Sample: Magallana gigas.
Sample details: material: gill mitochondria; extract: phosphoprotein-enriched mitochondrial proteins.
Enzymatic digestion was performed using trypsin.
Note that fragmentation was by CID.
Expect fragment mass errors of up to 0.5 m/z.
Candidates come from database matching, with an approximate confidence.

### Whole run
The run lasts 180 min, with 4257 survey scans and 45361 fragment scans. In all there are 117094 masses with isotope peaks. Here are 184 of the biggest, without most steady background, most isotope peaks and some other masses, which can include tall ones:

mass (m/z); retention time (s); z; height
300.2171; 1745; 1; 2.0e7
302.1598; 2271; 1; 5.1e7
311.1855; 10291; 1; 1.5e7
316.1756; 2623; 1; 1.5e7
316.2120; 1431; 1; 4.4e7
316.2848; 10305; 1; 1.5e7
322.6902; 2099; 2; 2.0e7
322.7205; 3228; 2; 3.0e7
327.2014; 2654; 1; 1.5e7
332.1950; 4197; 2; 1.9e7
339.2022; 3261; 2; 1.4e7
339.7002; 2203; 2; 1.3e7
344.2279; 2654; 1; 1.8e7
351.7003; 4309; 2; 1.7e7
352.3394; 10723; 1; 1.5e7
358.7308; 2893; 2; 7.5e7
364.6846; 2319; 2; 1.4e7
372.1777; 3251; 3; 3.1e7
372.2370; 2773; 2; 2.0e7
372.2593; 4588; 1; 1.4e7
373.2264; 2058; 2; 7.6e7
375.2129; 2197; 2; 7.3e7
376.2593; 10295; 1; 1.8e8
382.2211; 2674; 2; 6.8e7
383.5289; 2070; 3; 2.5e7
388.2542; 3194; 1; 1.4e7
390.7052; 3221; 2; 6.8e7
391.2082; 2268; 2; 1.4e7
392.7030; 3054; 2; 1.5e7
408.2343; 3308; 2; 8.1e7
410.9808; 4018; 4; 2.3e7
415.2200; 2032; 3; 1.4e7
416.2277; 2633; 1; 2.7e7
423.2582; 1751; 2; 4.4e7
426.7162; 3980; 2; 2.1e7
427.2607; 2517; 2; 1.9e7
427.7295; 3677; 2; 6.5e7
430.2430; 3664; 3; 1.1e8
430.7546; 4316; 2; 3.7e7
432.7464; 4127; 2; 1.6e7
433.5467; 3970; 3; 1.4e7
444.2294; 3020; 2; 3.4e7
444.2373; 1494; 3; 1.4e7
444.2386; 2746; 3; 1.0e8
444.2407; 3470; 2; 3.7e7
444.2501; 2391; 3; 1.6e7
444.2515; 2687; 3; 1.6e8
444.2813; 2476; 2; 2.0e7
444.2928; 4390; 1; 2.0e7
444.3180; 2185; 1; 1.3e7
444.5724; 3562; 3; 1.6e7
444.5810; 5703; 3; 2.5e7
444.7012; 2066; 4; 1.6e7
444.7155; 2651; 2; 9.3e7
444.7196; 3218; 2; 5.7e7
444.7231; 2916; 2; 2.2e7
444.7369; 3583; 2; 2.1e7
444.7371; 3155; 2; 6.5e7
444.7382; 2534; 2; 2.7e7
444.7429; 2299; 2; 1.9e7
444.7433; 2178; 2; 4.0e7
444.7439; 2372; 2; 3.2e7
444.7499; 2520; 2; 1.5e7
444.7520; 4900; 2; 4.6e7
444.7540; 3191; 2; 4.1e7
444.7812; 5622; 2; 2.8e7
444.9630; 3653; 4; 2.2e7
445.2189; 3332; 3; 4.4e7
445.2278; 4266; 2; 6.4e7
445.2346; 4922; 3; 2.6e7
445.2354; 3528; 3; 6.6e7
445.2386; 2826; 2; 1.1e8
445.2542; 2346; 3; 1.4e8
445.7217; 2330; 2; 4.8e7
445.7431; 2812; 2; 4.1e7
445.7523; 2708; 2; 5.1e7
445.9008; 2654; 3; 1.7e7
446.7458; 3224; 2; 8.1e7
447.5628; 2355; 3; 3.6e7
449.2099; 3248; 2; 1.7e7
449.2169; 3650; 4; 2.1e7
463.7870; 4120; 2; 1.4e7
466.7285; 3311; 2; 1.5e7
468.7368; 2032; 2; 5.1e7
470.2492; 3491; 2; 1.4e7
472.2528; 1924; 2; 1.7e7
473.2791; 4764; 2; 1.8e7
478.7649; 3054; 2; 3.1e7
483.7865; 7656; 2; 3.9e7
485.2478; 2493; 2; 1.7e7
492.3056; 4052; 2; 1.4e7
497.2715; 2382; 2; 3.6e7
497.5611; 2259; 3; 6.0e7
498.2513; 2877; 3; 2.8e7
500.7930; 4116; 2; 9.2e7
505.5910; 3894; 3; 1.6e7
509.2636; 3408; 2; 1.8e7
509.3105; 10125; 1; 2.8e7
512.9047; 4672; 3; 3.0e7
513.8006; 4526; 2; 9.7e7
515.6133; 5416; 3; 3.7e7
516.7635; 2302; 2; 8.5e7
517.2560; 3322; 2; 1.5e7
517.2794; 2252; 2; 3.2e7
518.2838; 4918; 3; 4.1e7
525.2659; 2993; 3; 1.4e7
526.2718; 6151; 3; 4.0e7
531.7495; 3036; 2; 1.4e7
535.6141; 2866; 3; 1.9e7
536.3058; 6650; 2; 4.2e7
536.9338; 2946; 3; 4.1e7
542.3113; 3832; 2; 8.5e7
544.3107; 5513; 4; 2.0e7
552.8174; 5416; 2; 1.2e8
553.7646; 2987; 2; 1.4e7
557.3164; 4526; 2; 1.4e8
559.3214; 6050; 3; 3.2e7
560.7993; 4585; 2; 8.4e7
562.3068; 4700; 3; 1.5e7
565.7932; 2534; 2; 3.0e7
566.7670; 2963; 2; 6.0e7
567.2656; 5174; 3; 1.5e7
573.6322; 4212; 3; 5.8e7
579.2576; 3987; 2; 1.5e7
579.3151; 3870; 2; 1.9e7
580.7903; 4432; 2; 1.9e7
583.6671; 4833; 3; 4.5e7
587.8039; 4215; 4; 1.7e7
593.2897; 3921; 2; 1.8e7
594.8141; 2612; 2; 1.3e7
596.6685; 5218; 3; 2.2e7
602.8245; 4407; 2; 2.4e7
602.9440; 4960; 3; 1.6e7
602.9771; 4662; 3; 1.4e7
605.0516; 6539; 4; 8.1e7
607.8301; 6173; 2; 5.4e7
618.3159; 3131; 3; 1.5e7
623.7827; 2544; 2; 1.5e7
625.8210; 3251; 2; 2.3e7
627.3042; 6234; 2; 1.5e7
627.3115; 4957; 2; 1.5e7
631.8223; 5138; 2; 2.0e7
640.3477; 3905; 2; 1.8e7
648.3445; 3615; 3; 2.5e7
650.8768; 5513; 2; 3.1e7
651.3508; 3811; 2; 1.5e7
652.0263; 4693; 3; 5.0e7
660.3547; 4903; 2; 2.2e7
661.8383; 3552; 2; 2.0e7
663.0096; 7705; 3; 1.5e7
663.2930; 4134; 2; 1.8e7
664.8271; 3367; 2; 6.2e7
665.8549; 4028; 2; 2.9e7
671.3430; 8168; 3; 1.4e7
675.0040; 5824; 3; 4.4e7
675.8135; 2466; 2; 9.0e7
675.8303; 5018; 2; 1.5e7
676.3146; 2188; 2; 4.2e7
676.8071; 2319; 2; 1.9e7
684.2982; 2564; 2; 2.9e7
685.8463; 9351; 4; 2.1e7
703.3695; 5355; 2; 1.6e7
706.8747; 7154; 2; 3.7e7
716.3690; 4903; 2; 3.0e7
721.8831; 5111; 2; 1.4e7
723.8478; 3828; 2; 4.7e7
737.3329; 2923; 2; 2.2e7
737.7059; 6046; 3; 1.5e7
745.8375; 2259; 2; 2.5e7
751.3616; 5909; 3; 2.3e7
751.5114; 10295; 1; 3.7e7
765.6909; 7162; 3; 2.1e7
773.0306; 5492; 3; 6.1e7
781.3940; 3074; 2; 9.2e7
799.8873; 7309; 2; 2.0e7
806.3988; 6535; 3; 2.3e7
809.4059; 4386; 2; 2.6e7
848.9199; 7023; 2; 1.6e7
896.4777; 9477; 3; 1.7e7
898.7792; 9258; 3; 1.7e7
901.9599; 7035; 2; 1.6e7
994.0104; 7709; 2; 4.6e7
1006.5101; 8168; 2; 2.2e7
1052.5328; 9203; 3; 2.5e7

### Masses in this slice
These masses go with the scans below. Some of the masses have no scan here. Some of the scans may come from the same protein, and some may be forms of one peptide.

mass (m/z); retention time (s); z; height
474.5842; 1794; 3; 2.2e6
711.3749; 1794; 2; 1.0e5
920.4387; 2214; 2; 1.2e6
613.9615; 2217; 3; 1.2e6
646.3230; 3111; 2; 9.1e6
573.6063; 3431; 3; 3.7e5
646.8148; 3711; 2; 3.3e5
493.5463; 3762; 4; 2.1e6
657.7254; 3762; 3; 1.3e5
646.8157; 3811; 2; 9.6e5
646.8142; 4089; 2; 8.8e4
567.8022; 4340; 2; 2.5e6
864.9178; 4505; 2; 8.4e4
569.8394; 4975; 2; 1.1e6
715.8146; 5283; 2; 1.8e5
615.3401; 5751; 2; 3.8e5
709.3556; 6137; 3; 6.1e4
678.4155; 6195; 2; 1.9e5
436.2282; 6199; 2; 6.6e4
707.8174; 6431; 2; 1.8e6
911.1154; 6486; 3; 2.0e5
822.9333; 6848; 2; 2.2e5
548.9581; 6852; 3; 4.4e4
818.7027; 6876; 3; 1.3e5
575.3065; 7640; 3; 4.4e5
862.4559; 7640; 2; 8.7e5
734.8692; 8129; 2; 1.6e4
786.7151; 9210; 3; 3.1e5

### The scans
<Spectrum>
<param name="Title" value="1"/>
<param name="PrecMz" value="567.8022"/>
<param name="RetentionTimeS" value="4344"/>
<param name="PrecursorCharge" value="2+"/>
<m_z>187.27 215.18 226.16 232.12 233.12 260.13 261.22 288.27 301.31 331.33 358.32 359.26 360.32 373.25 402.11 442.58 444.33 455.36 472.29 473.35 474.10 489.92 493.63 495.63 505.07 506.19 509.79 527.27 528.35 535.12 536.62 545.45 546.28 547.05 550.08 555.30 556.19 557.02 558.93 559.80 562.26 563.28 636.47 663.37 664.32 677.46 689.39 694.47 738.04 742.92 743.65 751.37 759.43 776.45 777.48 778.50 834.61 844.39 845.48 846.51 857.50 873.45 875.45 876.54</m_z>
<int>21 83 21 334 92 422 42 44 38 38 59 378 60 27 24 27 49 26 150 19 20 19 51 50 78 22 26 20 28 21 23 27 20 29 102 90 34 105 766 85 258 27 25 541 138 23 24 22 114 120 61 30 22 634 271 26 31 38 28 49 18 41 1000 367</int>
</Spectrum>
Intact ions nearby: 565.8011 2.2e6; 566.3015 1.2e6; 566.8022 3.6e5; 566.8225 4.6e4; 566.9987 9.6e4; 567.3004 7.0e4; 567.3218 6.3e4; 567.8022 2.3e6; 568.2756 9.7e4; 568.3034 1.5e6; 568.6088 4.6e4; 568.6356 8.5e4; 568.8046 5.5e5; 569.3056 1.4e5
Putative peptide: C(+57.02)VVLTGFGGPK (firm, 99%)
Annotation:
  301.31 y3
  358.32 y4
  562.26 y6
  663.37 y7
  776.45 y8
  875.45 y9
  260.13 b2
  359.26 b3
  472.29 b4
  834.61 b8
  226.16 y2-H2O
  857.50 y9-H2O
  555.30 b5-H2O
  873.45 b9-H2O
  232.12 a2
  331.33 a3
  444.33 a4
  558.93 prec-H2O 2+
  360.32 b3 iso1
  473.35 b4 iso1
  556.19 b5-H2O iso1
  563.28 y6 iso1
  664.32 y7 iso1
  876.54 y9 iso1

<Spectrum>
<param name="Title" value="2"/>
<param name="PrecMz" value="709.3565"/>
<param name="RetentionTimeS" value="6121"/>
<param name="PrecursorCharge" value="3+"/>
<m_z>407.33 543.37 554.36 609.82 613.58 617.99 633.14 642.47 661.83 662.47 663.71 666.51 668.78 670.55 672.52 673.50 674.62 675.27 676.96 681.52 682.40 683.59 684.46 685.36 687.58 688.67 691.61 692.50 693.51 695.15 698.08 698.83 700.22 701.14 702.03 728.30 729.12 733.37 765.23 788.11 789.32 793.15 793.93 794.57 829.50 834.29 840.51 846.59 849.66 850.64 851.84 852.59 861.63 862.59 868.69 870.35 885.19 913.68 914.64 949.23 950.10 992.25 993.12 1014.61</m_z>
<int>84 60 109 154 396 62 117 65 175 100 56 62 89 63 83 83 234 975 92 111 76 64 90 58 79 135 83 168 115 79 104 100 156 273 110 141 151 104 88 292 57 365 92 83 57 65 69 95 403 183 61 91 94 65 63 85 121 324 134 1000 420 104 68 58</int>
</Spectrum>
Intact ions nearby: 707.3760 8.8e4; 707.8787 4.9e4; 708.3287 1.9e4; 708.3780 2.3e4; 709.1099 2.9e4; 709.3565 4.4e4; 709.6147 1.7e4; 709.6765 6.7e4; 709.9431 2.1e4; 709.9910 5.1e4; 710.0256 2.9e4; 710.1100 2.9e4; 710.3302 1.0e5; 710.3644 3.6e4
Putative peptide: no reliable match

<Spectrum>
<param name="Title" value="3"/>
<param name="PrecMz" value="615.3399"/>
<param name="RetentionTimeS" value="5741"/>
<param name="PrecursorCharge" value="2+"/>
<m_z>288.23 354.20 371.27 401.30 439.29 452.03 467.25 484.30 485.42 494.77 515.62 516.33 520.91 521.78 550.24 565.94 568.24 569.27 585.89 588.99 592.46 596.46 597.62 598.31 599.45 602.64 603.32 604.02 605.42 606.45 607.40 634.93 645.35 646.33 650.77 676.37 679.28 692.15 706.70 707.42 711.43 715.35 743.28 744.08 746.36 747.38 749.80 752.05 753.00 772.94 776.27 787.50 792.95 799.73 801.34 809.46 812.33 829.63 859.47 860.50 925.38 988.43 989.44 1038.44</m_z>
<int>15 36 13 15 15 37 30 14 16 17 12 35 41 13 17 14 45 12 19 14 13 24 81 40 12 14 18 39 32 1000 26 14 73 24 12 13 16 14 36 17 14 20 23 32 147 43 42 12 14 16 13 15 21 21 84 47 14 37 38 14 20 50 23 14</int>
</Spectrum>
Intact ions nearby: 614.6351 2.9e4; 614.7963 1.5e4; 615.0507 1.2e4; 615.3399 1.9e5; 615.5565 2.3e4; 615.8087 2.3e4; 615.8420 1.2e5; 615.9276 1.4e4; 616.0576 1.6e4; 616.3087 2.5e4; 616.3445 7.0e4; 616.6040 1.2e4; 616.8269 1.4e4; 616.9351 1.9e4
Putative peptide: QIELTEDLIR (firm, 99%)
Annotation:
  516.33 y4
  645.35 y5
  746.36 y6
  859.47 y7
  988.43 y8
  354.20 b3-NH3
  467.25 b4-NH3
  568.24 b5-NH3
  801.34 a7
  606.45 prec-H2O 2+
  569.27 b5-NH3 iso1
  646.33 y5 iso1
  747.38 y6 iso1
  860.50 y7 iso1
  989.44 y8 iso1

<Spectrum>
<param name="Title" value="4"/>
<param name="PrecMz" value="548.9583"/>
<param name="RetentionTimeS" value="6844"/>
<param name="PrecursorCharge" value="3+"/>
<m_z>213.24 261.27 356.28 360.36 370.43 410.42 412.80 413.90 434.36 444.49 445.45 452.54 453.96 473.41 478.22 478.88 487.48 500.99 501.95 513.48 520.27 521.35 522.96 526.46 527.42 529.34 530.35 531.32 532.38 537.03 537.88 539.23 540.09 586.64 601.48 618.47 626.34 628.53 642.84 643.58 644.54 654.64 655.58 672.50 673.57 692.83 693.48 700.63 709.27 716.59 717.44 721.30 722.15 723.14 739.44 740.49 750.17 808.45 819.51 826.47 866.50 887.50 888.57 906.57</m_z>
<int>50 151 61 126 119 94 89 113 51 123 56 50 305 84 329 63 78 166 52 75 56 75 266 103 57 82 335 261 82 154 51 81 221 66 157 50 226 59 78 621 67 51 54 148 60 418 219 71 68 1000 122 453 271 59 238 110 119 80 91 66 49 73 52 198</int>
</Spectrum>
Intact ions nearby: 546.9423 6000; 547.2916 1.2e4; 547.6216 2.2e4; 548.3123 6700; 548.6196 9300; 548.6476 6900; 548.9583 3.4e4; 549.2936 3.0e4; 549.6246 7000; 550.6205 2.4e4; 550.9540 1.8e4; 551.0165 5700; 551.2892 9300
Putative peptide: VQADDPISFAQLVNK (firm, 99%)
Annotation:
  261.27 y2
  360.36 y3
  473.41 y4
  601.48 y5
  672.50 y6
  819.51 y7
  410.42 y7 2+
  906.57 y8
  453.96 y8 2+
  529.34 b5
  626.34 b6
  739.44 b7
  370.43 b7 2+
  826.47 b8
  413.90 b8 2+
  487.48 b9 2+
  522.96 b10 2+
  643.58 b12 2+
  692.83 b13 2+
  750.17 b14 2+
  808.45 b8-H2O
  478.22 b9-H2O 2+
  673.57 y6 iso1
  740.49 b7 iso1

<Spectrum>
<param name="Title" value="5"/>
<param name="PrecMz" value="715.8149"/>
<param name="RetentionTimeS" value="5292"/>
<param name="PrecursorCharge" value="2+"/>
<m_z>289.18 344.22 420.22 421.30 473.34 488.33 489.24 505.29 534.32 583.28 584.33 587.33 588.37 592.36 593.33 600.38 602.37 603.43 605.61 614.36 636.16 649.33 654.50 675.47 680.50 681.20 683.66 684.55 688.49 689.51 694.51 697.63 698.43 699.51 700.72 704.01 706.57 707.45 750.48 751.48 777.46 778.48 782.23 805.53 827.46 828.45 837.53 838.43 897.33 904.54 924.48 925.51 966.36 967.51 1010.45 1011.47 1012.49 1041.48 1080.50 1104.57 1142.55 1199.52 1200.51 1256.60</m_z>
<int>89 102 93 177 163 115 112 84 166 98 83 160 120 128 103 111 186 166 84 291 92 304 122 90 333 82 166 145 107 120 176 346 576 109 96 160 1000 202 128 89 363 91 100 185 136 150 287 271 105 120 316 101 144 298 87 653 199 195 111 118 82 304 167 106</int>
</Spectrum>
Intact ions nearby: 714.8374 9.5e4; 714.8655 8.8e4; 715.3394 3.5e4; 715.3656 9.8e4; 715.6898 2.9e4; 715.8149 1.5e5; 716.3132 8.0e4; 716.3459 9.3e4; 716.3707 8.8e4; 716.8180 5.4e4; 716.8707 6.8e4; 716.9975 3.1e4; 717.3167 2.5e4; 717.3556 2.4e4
Putative peptide: AC(+57.02)GMSFQDLM(+15.99)VR (firm, 99%)
Annotation:
  421.30 y3
  534.32 y4
  649.33 y5
  777.46 y6
  924.48 y7
  1011.47 y8
  1142.55 y9
  1199.52 y10
  600.38 y10 2+
  680.50 y11 2+
  289.18 b3
  420.22 b4
  782.23 b7
  897.33 b8
  1010.45 b9
  1256.60 b11
  636.16 b6-H2O
  706.57 prec-H2O 2+
  778.48 y6 iso1
  925.51 y7 iso1
  1012.49 y8 iso1
  1200.51 y10 iso1

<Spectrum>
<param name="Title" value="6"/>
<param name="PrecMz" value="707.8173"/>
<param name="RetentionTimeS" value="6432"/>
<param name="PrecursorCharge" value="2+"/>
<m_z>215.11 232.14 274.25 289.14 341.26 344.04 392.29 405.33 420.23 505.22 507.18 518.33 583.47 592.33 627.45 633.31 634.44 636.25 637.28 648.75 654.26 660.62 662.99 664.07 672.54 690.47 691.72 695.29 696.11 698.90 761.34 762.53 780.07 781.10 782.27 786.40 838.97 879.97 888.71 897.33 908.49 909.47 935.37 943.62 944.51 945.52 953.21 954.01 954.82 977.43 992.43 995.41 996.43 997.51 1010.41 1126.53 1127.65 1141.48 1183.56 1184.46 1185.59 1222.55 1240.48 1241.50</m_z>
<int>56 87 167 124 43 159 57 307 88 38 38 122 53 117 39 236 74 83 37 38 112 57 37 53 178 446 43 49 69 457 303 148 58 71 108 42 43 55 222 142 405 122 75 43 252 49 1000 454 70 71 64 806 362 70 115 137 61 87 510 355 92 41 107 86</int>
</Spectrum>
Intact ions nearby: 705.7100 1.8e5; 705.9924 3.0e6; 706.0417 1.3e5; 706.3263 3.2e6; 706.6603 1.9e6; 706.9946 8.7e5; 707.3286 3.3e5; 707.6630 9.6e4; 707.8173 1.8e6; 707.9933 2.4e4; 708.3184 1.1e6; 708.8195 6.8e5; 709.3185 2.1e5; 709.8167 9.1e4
Compared with scan 5, the neutral mass is about 16.00 Da lighter. Shared peaks include that scan's b3, b4, b7, b8 and b9. Moved by the same mass: that scan's b11 to 1240.48, y3 to 405.33, y4 to 518.33, y5 to 633.31, y6 to 761.34.
Putative peptide: AC(+57.02)GMSFQDLMVR (firm, 99%)
Annotation:
  274.25 y2
  405.33 y3
  518.33 y4
  633.31 y5
  761.34 y6
  908.49 y7
  995.41 y8
  1126.53 y9
  1183.56 y10
  592.33 y10 2+
  672.54 y11 2+
  232.14 b2
  289.14 b3
  420.23 b4
  507.18 b5
  654.26 b6
  782.27 b7
  897.33 b8
  1010.41 b9
  1141.48 b10
  1240.48 b11
  977.43 y8-H2O
  636.25 b6-H2O
  992.43 b9-H2O
  1222.55 b11-H2O
  392.29 a4
  698.90 prec-H2O 2+
  634.44 y5 iso1
  637.28 b6-H2O iso1
  762.53 y6 iso1
  909.47 y7 iso1
  996.43 y8 iso1
  1127.65 y9 iso1
  1184.46 y10 iso1
  1241.50 b11 iso1

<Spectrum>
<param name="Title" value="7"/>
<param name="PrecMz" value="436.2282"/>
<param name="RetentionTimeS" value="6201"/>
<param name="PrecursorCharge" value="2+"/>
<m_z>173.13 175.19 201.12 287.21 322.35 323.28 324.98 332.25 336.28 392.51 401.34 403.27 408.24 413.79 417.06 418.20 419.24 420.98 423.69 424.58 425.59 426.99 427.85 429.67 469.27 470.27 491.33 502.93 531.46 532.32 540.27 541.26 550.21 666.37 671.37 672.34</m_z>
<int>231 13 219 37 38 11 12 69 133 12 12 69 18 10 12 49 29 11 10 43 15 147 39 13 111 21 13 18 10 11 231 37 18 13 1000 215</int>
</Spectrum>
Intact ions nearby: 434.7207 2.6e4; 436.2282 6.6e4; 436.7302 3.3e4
Putative peptide: SIMAFFR (firm, 99%)
Annotation:
  322.35 y2
  469.27 y3
  540.27 y4
  671.37 y5
  336.28 y5 2+
  201.12 b2
  332.25 b3
  403.27 b4
  173.13 a2
  470.27 y3 iso1
  541.26 y4 iso1
  672.34 y5 iso1

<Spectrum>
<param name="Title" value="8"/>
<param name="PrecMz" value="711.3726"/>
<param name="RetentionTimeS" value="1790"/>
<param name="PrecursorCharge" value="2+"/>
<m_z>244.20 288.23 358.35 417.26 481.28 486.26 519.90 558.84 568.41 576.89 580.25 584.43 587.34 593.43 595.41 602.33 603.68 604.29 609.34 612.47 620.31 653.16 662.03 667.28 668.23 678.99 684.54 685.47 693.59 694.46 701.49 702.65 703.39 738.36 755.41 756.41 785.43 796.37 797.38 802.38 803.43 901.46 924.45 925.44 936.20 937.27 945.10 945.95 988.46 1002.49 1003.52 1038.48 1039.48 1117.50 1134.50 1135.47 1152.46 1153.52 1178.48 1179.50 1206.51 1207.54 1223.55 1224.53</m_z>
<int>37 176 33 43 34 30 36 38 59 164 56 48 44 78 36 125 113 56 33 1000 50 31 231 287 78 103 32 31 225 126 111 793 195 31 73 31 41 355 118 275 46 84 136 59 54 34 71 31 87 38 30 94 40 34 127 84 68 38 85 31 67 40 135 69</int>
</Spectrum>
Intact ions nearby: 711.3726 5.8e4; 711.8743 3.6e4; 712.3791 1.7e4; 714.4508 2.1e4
Putative peptide: VVANNKESYELR (firm, 99%)
Annotation:
  288.23 y2
  417.26 y3
  580.25 y4
  667.28 y5
  796.37 y6
  924.45 y7
  1038.48 y8
  519.90 y8 2+
  1152.46 y9
  576.89 y9 2+
  1223.55 y10
  612.47 y10 2+
  662.03 y11 2+
  755.41 b7
  1134.50 b10
  1206.51 y10-NH3
  481.28 b5-NH3
  609.34 b6-NH3
  738.36 b7-NH3
  988.46 b9-NH3
  1117.50 b10-NH3
  702.65 prec-H2O 2+
  668.23 y5 iso1
  756.41 b7 iso1
  797.38 y6 iso1
  925.44 y7 iso1
  1039.48 y8 iso1
  1153.52 y9 iso1
  1207.54 y10-NH3 iso1
  1224.53 y10 iso1

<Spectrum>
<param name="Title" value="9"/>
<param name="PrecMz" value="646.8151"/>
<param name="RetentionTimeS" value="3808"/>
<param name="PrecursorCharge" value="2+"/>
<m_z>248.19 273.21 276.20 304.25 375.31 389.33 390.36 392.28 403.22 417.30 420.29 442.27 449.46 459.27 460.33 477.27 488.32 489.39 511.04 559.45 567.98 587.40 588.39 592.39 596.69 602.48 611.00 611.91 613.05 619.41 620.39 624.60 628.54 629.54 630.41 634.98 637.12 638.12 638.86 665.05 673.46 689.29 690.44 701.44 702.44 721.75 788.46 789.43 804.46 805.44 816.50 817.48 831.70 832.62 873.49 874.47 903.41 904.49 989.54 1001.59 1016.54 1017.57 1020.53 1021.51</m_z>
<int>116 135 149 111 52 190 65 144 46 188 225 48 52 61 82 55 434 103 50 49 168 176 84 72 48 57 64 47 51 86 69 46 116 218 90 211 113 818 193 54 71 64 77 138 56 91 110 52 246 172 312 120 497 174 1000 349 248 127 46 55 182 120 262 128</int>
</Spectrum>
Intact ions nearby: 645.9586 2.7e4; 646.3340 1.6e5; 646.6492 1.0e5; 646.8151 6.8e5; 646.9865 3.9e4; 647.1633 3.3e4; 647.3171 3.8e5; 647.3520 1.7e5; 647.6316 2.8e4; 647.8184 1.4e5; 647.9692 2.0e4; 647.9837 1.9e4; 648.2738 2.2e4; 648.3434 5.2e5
Putative peptide: TGNFGN(+0.98)NVALER (good, 90%); or TGNFGNN(+0.98)VALER (speculative, 5%)
Annotation (best match):
  304.25 y2
  417.30 y3
  488.32 y4
  587.40 y5
  701.44 y6
  816.50 y7
  873.49 y8
  1020.53 y9
  511.04 y9 2+
  567.98 y10 2+
  273.21 b3
  420.29 b4
  477.27 b5
  592.39 b6
  989.54 b10
  403.22 b4-NH3
  459.27 b5-H2O
  460.33 b5-NH3
  689.29 b7-NH3
  788.46 b8-NH3
  392.28 a4
  638.12 prec-H2O 2+
  489.39 y4 iso1
  588.39 y5 iso1
  702.44 y6 iso1
  789.43 b8-NH3 iso1
  817.48 y7 iso1
  874.47 y8 iso1
  1021.51 y9 iso1

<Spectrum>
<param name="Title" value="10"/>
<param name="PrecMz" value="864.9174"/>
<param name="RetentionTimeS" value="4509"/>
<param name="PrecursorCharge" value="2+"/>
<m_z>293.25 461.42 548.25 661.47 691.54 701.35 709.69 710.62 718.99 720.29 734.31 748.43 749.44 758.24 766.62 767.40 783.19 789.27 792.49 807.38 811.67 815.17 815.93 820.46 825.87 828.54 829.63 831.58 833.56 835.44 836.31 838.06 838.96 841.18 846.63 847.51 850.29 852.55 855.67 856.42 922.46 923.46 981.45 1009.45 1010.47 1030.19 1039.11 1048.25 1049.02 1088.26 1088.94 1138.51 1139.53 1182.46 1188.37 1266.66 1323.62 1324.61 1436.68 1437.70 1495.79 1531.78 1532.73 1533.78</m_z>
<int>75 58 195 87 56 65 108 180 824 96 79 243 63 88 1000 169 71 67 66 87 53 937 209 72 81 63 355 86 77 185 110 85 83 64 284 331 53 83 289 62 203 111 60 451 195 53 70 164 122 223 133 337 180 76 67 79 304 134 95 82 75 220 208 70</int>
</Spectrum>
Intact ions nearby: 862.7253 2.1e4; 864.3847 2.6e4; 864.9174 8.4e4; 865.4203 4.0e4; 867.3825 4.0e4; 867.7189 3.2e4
Putative peptide: YELGQESSSSLSNLSK (firm, 99%)
Annotation:
  461.42 y4
  548.25 y5
  661.47 y6
  748.43 y7
  835.44 y8
  922.46 y9
  1009.45 y10
  1138.51 y11
  1266.66 y12
  1323.62 y13
  1436.68 y14
  718.99 y14 2+
  293.25 b2
  720.29 b6
  807.38 b7
  981.45 b9
  1495.79 b14
  789.27 b7-H2O
  749.44 y7 iso1
  836.31 y8 iso1
  923.46 y9 iso1
  1010.47 y10 iso1
  1139.53 y11 iso1
  1324.61 y13 iso1
  1437.70 y14 iso1

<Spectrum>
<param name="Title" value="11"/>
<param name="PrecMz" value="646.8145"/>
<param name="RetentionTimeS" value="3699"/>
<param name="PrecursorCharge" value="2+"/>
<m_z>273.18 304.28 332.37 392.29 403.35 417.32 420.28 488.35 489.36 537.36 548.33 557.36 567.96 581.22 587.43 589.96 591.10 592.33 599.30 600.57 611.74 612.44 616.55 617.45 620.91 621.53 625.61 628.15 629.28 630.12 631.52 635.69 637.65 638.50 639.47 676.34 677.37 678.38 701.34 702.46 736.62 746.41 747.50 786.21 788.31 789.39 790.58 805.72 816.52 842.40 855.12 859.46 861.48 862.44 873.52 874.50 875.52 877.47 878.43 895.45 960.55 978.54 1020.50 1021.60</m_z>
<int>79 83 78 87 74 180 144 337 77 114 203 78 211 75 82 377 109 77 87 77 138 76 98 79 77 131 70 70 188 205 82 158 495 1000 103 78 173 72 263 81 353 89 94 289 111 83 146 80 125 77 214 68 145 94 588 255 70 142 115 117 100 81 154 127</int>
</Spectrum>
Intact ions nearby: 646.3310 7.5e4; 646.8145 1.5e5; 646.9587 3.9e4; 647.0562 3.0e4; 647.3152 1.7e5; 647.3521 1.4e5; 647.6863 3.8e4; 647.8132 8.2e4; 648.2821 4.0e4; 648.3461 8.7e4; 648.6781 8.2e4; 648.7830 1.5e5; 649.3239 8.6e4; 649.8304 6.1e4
Same precursor as scan 9, but 2 min earlier. The peaks in common include scan 9's y3, y4, y5, y6, y7, y8, y9 and y10 2+.
Putative peptide: TGNFGN(+0.98)NVALER (good, 85%); or TGNFGNN(+0.98)VALER (speculative, 10%)
Annotation (best match):
  304.28 y2
  417.32 y3
  488.35 y4
  587.43 y5
  701.34 y6
  816.52 y7
  873.52 y8
  1020.50 y9
  567.96 y10 2+
  273.18 b3
  420.28 b4
  592.33 b6
  403.35 b4-NH3
  788.31 b8-NH3
  859.46 b9-NH3
  392.29 a4
  637.65 prec-H2O 2+
  489.36 y4 iso1
  702.46 y6 iso1
  874.50 y8 iso1
  1021.60 y9 iso1

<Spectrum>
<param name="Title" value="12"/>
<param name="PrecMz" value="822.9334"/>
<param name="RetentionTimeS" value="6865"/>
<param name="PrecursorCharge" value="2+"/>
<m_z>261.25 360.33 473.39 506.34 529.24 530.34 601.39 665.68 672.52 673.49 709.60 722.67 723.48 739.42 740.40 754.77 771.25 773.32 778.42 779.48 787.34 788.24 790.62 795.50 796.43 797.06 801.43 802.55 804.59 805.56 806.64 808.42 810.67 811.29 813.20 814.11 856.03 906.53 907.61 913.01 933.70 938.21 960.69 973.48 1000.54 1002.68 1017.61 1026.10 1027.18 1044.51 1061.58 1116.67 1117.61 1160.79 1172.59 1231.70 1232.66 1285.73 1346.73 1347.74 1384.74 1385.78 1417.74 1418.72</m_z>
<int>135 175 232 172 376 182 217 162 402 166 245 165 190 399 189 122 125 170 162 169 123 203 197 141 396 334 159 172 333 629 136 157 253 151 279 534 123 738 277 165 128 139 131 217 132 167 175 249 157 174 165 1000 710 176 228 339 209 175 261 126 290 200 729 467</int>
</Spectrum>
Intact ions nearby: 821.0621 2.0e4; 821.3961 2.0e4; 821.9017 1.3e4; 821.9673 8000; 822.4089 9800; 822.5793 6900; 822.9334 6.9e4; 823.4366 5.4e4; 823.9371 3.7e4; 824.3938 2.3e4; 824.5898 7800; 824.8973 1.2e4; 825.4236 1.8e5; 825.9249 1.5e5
Same neutral mass as scan 4, at another charge and at about the same time. Recurring here: scan 4's b5, b7, y2, y3, y4, y5, y6 and y8.
Putative peptide: VQADDPISFAQLVNK (firm, 99%)
Annotation:
  261.25 y2
  360.33 y3
  473.39 y4
  601.39 y5
  672.52 y6
  906.53 y8
  1116.67 y10
  1231.70 y11
  1346.73 y12
  1417.74 y13
  709.60 y13 2+
  529.24 b5
  739.42 b7
  973.48 b9
  1044.51 b10
  1172.59 b11
  1285.73 b12
  1384.74 b13
  808.42 b8-H2O
  814.11 prec-H2O 2+
  673.49 y6 iso1
  740.40 b7 iso1
  907.61 y8 iso1
  1117.61 y10 iso1
  1232.66 y11 iso1
  1347.74 y12 iso1
  1385.78 b13 iso1
  1418.72 y13 iso1

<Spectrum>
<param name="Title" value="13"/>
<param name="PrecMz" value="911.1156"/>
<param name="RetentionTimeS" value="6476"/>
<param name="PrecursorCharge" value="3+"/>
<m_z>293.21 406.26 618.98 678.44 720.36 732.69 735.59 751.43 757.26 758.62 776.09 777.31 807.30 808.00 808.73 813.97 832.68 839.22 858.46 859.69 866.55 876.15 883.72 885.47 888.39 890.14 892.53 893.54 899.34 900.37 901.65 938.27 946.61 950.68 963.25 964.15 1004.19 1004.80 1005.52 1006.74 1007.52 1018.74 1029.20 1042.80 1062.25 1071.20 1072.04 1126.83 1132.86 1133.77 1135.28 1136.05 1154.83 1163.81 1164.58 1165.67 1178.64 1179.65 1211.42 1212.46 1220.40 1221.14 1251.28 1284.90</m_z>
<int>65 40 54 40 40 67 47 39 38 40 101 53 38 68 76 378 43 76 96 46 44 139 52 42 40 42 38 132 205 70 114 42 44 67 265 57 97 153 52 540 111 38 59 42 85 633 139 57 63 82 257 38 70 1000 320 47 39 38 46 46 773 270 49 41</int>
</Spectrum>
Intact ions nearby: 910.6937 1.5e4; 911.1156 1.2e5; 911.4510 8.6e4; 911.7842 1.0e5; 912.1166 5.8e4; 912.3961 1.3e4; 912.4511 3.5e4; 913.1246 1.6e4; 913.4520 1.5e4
Against scan 10, the neutral mass is about 1002.50 Da heavier. Shared peaks include that scan's b2, b6 and b7. Shifted by that mass, divided by the ion's charge: scan 10's y14 2+ to 1220.40 (y23 2+ here).
Putative peptide: YELGQESSSSLSNLSKDEVMTVVTK (firm, 99%)
Annotation:
  678.44 y6
  732.69 y13 2+
  776.09 y14 2+
  832.68 y15 2+
  876.15 y16 2+
  963.25 y18 2+
  1006.74 y19 2+
  1071.20 y20 2+
  1135.28 y21 2+
  1163.81 y22 2+
  1220.40 y23 2+
  813.97 y23 3+
  293.21 b2
  406.26 b3
  720.36 b6
  807.30 b7
  888.39 y8-H2O
  1062.25 y20-H2O 2+

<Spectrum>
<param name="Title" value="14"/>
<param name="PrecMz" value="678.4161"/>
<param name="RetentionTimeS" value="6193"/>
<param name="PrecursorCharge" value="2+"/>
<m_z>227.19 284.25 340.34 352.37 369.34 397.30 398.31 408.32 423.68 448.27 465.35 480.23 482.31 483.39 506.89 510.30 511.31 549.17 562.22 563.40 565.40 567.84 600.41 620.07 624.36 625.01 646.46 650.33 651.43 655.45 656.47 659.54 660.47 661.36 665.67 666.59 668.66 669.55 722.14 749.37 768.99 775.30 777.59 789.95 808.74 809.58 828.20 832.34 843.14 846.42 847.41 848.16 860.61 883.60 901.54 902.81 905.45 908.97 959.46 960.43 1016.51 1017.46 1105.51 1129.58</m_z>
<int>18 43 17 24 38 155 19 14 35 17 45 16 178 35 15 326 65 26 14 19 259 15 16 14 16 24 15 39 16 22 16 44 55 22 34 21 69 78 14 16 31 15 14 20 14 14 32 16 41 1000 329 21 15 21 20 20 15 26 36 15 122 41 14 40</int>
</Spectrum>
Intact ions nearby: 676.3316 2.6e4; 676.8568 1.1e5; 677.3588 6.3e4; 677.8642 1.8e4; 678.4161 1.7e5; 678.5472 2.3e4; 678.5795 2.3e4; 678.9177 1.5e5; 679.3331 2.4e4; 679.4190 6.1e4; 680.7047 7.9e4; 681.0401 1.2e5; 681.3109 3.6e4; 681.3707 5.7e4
Putative peptide: LLLGLPVTTATTR (firm, 99%)
Annotation:
  549.17 y5
  650.33 y6
  846.42 y8
  423.68 y8 2+
  959.46 y9
  1016.51 y10
  1129.58 y11
  565.40 y11 2+
  397.30 b4
  510.30 b5
  369.34 a4
  482.31 a5
  669.55 prec-H2O 2+
  398.31 b4 iso1
  511.31 b5 iso1
  651.43 y6 iso1
  847.41 y8 iso1
  960.43 y9 iso1
  1017.46 y10 iso1

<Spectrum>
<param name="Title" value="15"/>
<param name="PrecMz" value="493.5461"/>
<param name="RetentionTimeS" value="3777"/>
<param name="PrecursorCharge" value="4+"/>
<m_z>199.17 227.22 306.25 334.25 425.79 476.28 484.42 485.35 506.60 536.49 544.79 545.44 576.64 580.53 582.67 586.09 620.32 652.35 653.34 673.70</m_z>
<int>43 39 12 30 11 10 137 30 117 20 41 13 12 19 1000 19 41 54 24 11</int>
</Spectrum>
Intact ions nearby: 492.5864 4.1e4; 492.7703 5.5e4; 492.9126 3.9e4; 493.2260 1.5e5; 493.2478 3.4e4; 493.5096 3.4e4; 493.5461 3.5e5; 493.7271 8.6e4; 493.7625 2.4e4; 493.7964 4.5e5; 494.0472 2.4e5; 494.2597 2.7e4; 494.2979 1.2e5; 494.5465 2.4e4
Putative peptide: IILDPTLEPKPKPVSPAR (good, 90%)
Annotation:
  506.60 y14 3+
  544.79 y15 3+
  582.67 y16 3+
  620.32 y17 3+
  227.22 b2
  199.17 a2

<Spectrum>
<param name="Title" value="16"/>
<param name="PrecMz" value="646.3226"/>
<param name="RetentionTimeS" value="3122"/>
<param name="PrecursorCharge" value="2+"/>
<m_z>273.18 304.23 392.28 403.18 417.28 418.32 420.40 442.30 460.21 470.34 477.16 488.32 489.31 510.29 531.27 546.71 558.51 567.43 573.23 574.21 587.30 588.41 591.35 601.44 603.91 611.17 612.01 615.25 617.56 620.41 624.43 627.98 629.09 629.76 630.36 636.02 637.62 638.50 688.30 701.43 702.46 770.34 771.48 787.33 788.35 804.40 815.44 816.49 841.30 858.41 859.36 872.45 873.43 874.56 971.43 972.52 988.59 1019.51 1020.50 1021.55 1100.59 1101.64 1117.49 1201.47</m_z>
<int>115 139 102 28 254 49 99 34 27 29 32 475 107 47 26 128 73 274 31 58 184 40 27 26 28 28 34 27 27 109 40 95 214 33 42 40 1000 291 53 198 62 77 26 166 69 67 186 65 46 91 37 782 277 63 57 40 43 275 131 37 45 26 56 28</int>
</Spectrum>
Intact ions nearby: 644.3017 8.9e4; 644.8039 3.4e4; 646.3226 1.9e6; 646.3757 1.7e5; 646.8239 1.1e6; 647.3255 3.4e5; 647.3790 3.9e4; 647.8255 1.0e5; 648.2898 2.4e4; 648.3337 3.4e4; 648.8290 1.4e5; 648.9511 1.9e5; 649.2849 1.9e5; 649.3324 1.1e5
Relative to scan 11, the neutral mass is about 0.98 Da lighter. Recurring here: that scan's b3, b4, y2, y3, y4, y5 and y6.
Putative peptide: TGNFGNNVALER (firm, 99%)
Annotation:
  304.23 y2
  417.28 y3
  488.32 y4
  587.30 y5
  701.43 y6
  815.44 y7
  872.45 y8
  1019.51 y9
  510.29 y9 2+
  567.43 y10 2+
  273.18 b3
  420.40 b4
  477.16 b5
  591.35 b6
  804.40 b8
  988.59 b10
  1117.49 b11
  470.34 y4-H2O
  403.18 b4-NH3
  460.21 b5-NH3
  573.23 b6-H2O
  574.21 b6-NH3
  688.30 b7-NH3
  787.33 b8-NH3
  858.41 b9-NH3
  971.43 b10-NH3
  1100.59 b11-NH3
  392.28 a4
  637.62 prec-H2O 2+
  418.32 y3 iso1
  489.31 y4 iso1
  588.41 y5 iso1
  702.46 y6 iso1
  788.35 b8-NH3 iso1
  816.49 y7 iso1
  859.36 b9-NH3 iso1
  873.43 y8 iso1
  972.52 b10-NH3 iso1
  1020.50 y9 iso1
  1101.64 b11-NH3 iso1

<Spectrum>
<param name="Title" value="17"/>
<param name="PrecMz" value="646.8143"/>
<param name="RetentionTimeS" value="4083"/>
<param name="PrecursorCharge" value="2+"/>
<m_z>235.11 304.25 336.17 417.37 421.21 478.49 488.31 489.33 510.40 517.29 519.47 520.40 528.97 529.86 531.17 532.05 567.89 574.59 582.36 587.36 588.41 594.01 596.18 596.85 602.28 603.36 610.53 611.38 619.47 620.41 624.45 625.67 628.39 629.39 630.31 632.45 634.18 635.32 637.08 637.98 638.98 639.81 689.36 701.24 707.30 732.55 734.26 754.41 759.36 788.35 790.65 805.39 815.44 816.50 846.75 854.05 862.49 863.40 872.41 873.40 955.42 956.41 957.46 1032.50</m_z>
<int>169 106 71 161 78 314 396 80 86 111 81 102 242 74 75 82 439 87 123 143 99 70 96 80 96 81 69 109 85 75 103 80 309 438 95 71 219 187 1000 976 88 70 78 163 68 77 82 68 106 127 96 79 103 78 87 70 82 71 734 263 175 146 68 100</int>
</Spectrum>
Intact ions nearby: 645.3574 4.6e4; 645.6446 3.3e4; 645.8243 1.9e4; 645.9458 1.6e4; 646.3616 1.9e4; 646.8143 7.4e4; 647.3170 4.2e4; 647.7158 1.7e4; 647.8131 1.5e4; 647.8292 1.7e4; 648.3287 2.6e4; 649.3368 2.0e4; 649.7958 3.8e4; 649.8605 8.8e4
The same precursor as scan 11, but 6 min later. A modification may sit on another residue here, which would move the fragments between the two sites. Shared peaks include that scan's y2, y3, y4, y5, y6 and y10 2+.
Putative peptide: TGN(+0.98)FGNNVALER (good, 95%)
Annotation:
  304.25 y2
  417.37 y3
  488.31 y4
  587.36 y5
  701.24 y6
  815.44 y7
  872.41 y8
  510.40 y9 2+
  567.89 y10 2+
  421.21 b4
  478.49 b5
  805.39 b8
  689.36 b7-NH3
  788.35 b8-NH3
  489.33 y4 iso1
  873.40 y8 iso1

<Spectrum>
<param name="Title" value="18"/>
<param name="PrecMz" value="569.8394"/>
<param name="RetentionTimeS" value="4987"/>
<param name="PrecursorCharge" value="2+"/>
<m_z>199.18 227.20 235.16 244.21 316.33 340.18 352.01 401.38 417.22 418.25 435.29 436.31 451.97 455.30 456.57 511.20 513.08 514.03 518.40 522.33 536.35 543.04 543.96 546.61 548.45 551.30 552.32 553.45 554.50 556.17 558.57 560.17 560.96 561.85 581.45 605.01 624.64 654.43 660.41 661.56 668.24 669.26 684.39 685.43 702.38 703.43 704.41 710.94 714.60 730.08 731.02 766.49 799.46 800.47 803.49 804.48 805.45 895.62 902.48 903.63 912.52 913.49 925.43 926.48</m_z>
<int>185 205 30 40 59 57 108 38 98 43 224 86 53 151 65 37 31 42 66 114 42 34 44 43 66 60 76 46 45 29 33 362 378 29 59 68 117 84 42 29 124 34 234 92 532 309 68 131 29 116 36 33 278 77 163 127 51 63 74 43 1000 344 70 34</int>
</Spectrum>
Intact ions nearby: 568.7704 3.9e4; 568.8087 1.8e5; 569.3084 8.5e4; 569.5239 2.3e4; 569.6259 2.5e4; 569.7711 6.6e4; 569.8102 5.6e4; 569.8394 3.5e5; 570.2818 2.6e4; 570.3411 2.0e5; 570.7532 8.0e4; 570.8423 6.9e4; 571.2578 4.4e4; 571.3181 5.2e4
Putative peptide: IILDPTLEPK (firm, 99%)
Annotation:
  244.21 y2
  684.39 y6
  799.46 y7
  912.52 y8
  227.20 b2
  340.18 b3
  455.30 b4
  552.32 b5
  766.49 b7
  895.62 b8
  199.18 a2
  560.96 prec-H2O 2+
  685.43 y6 iso1
  800.47 y7 iso1
  913.49 y8 iso1

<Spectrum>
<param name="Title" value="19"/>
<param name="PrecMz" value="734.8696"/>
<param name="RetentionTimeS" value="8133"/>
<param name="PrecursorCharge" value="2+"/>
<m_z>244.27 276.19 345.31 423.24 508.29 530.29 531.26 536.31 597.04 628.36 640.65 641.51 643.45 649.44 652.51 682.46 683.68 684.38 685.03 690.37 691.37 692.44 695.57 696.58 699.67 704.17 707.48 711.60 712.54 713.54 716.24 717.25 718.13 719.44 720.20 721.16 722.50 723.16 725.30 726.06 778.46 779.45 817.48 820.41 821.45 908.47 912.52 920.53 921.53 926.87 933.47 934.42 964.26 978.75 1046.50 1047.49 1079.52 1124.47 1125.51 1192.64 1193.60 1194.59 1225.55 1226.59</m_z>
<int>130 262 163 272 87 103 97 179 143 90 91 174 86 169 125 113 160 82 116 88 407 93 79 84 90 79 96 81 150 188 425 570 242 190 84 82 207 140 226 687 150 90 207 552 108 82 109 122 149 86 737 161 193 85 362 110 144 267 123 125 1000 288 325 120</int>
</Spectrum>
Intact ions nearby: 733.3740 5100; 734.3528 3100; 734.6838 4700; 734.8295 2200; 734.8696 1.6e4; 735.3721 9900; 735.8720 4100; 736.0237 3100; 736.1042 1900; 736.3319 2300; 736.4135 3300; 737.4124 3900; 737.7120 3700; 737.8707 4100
Putative peptide: FQFILEC(+57.02)WTPK (firm, 99%)
Annotation:
  244.27 y2
  345.31 y3
  691.37 y5
  820.41 y6
  933.47 y7
  1046.50 y8
  1193.60 y9
  276.19 b2
  423.24 b3
  536.31 b4
  649.44 b5
  778.46 b6
  1124.47 b8
  1225.55 b9
  920.53 b7-H2O
  921.53 b7-NH3
  508.29 a4
  726.06 prec-H2O 2+
  692.44 y5 iso1
  779.45 b6 iso1
  821.45 y6 iso1
  934.42 y7 iso1
  1047.49 y8 iso1
  1125.51 b8 iso1
  1194.59 y9 iso1
  1226.59 b9 iso1

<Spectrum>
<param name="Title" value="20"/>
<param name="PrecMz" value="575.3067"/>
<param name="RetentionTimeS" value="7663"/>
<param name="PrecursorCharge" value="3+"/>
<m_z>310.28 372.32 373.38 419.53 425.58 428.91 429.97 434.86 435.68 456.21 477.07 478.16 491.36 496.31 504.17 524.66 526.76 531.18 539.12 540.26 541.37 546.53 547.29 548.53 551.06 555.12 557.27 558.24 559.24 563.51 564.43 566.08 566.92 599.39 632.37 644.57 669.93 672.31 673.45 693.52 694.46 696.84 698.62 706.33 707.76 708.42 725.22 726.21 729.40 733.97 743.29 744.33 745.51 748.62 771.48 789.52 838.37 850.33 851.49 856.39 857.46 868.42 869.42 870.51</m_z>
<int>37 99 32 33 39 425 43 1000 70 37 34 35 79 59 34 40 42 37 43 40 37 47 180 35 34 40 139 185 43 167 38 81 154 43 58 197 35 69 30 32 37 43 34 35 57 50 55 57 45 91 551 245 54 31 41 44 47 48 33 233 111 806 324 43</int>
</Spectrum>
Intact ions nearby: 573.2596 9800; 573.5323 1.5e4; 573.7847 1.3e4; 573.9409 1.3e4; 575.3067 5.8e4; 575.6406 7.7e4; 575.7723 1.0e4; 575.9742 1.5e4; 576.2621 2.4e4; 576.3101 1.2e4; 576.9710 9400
Putative peptide: AWSEVVAIPSQFVYK (good, 90%)
Annotation:
  310.28 y2
  771.48 y6
  868.42 y7
  434.86 y7 2+
  733.97 y13 2+
  672.31 b6
  743.29 b7
  372.32 b7 2+
  856.39 b8
  428.91 b8 2+
  673.45 b6 iso1
  744.33 b7 iso1
  857.46 b8 iso1
  869.42 y7 iso1

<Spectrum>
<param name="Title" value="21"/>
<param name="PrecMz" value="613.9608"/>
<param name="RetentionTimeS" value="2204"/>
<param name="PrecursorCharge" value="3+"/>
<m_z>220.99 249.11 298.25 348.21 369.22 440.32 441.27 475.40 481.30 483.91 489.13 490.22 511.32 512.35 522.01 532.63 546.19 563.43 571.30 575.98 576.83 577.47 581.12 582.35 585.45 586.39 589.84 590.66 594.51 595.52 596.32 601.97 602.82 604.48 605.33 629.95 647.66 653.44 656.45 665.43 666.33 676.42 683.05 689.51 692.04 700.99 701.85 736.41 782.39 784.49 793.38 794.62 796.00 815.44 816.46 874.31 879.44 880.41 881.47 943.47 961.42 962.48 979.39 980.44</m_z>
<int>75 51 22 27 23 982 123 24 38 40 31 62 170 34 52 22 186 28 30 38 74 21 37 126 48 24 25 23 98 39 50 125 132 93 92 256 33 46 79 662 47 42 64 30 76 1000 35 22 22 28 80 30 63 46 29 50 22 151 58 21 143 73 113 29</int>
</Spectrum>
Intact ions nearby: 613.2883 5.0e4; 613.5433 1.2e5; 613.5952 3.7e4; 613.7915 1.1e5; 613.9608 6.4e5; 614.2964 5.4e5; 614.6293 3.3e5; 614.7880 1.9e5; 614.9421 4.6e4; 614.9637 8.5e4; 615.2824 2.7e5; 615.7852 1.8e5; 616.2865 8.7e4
Putative peptide: (+42.01)-STEEQKESPEAAAPAPR (firm, 99%)
Annotation:
  440.32 y4
  511.32 y5
  582.35 y6
  653.44 y7
  782.39 y8
  879.44 y9
  483.91 y10 2+
  676.42 y13 2+
  489.13 b4
  874.31 b7
  961.42 b8
  481.30 b8 2+
  594.51 b10 2+
  629.95 b11 2+
  665.43 b12 2+
  700.99 b13 2+
  441.27 y4 iso1
  512.35 y5 iso1
  962.48 b8 iso1

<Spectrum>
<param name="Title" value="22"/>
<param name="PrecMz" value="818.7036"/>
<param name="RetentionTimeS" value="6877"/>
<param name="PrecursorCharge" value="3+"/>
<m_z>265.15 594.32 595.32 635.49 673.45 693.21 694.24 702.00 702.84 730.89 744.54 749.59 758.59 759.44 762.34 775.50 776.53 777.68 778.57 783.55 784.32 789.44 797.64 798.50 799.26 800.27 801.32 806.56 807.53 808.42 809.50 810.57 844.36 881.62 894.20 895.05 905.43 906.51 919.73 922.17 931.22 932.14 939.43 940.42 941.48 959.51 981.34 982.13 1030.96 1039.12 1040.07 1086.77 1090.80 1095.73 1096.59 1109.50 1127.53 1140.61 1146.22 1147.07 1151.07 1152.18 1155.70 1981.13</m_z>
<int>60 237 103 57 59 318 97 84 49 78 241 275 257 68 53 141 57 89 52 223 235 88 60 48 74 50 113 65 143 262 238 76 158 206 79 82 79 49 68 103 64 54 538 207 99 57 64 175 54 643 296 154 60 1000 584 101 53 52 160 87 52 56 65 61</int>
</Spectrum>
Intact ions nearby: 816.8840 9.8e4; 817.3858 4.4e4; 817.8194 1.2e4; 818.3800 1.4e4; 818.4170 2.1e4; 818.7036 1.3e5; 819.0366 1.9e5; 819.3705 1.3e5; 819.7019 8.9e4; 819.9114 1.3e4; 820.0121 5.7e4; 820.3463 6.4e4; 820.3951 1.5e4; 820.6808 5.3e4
Putative peptide: YTIDC(+71.04)THPVEDGIMDVGNFEK (good, 90%)
Annotation:
  594.32 y5
  808.42 y7
  939.43 y8
  1109.50 y10
  775.50 y14 2+
  844.36 y15 2+
  981.34 y17 2+
  1039.12 y18 2+
  1095.73 y19 2+
  730.89 y19 3+
  1146.22 y20 2+
  265.15 b2
  905.43 b7
  673.45 b11 2+
  702.00 b12 2+
  758.59 b13 2+
  881.62 b15 2+
  931.22 b16 2+
  959.51 b17 2+
  1086.77 y19-H2O 2+
  749.59 b13-H2O 2+
  922.17 b16-H2O 2+
  693.21 y6 or y18 3+
  595.32 y5 iso1
  906.51 b7 iso1
  940.42 y8 iso1

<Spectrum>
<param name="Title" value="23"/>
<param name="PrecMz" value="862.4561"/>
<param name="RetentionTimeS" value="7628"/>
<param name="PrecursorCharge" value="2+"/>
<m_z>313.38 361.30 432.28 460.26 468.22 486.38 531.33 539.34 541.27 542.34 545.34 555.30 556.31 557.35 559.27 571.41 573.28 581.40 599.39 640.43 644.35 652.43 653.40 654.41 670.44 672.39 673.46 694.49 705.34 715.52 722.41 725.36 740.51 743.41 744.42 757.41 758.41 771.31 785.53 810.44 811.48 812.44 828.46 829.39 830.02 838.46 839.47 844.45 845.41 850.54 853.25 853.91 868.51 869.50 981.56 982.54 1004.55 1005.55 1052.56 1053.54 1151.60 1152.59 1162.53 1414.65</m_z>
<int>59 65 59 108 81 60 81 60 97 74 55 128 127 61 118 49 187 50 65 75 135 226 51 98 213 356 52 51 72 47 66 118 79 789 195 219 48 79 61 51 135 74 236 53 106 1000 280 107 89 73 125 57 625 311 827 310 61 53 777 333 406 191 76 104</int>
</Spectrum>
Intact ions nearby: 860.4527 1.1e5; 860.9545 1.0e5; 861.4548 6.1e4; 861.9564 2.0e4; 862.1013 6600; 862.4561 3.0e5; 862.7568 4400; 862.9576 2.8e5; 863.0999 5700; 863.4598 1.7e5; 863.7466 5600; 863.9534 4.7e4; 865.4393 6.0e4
The same neutral mass as scan 20, at another charge. Recurring here: scan 20's b6, b7, y6 and y7.
Putative peptide: AWSEVVAIPSQFVYK (firm, 99%)
Annotation:
  556.31 y4
  771.31 y6
  868.51 y7
  981.56 y8
  1052.56 y9
  1151.60 y10
  573.28 b5
  672.39 b6
  743.41 b7
  1414.65 b13
  539.34 y4-NH3
  850.54 y7-H2O
  555.30 b5-H2O
  654.41 b6-H2O
  725.36 b7-H2O
  838.46 b8-H2O
  545.34 a5
  644.35 a6
  828.46 a8
  853.25 prec-H2O 2+
  557.35 y4 iso1
  673.46 b6 iso1
  744.42 b7 iso1
  839.47 b8-H2O iso1
  869.50 y7 iso1
  982.54 y8 iso1
  1053.54 y9 iso1
  1152.59 y10 iso1

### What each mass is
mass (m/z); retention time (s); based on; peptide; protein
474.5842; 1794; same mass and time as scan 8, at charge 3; VVANNKESYELR; Large ribosomal subunit protein eL22 (A0A8W8JVI9)
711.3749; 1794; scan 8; VVANNKESYELR; Large ribosomal subunit protein eL22 (A0A8W8JVI9)
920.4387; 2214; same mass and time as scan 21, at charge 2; (+42.01)-STEEQKESPEAAAPAPR; a variant or close relative of Enoyl reductase (ER) domain-containing protein (A0A8W8K453)
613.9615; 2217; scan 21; (+42.01)-STEEQKESPEAAAPAPR; a variant or close relative of Enoyl reductase (ER) domain-containing protein (A0A8W8K453)
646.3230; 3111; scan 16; TGNFGNNVALER; Large ribosomal subunit protein eL22 (A0A8W8JVI9)
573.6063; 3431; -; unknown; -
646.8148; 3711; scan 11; TGNFGN(+0.98)NVALER (site uncertain); Large ribosomal subunit protein eL22 (A0A8W8JVI9)
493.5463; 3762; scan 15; IILDPTLEPKPKPVSPAR; Enoyl reductase (ER) domain-containing protein (A0A8W8K453)
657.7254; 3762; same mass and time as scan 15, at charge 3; IILDPTLEPKPKPVSPAR; Enoyl reductase (ER) domain-containing protein (A0A8W8K453)
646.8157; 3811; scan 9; TGNFGN(+0.98)NVALER (site uncertain); Large ribosomal subunit protein eL22 (A0A8W8JVI9)
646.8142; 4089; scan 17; TGN(+0.98)FGNNVALER; Large ribosomal subunit protein eL22 (A0A8W8JVI9)
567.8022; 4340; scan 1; C(+57.02)VVLTGFGGPK; Enoyl reductase (ER) domain-containing protein (A0A8W8K453)
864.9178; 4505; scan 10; YELGQESSSSLSNLSK; NADH dehydrogenase [ubiquinone] 1 alpha subcomplex subunit 2 (A0A8W8LC85)
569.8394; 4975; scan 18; IILDPTLEPK; Enoyl reductase (ER) domain-containing protein (A0A8W8K453)
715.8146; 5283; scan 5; AC(+57.02)GMSFQDLM(+15.99)VR; Enoyl reductase (ER) domain-containing protein (A0A8W8K453)
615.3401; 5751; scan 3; QIELTEDLIR; Carbohydrate kinase PfkB domain-containing protein (K1S0B2)
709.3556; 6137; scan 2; unknown; -
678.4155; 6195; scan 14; LLLGLPVTTATTR; alpha-L-fucosidase (K1QC19)
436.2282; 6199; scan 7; SIMAFFR; Cytochrome P450 3A24 (A0A8W8MXI5)
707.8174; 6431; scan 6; AC(+57.02)GMSFQDLMVR; Enoyl reductase (ER) domain-containing protein (A0A8W8K453)
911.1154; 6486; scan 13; YELGQESSSSLSNLSKDEVMTVVTK; NADH dehydrogenase [ubiquinone] 1 alpha subcomplex subunit 2 (A0A8W8LC85)
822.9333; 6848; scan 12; VQADDPISFAQLVNK; Coatomer subunit beta (A0A8W8JHC3)
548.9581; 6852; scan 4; VQADDPISFAQLVNK; Coatomer subunit beta (A0A8W8JHC3)
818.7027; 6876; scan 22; YTIDC(+71.04)THPVEDGIMDVGNFEK; Large ribosomal subunit protein eL22 (A0A8W8JVI9)
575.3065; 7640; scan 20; AWSEVVAIPSQFVYK; Enoyl reductase (ER) domain-containing protein (A0A8W8K453)
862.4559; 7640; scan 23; AWSEVVAIPSQFVYK; Enoyl reductase (ER) domain-containing protein (A0A8W8K453)
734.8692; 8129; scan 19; FQFILEC(+57.02)WTPK; Uncharacterized protein (K1QCN5)
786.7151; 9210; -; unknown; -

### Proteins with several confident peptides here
- Scans 1, 5, 6, 15, 18, 20, 21 and 23: 6 peptides of Enoyl reductase (ER) domain-containing protein (A0A8W8K453, Magallana gigas) or of its close relatives.
- Scans 8, 9, 11, 16, 17 and 22: 3 peptides of Large ribosomal subunit protein eL22 (A0A8W8JVI9, Magallana gigas). These scans cover residues 26-46, 58-69 and 106-117 of its 132 residues.
- Scans 10 and 13: 2 peptides of NADH dehydrogenase [ubiquinone] 1 alpha subcomplex subunit 2 (A0A8W8LC85, Magallana gigas). These scans cover residues 68-92 of its 96 residues.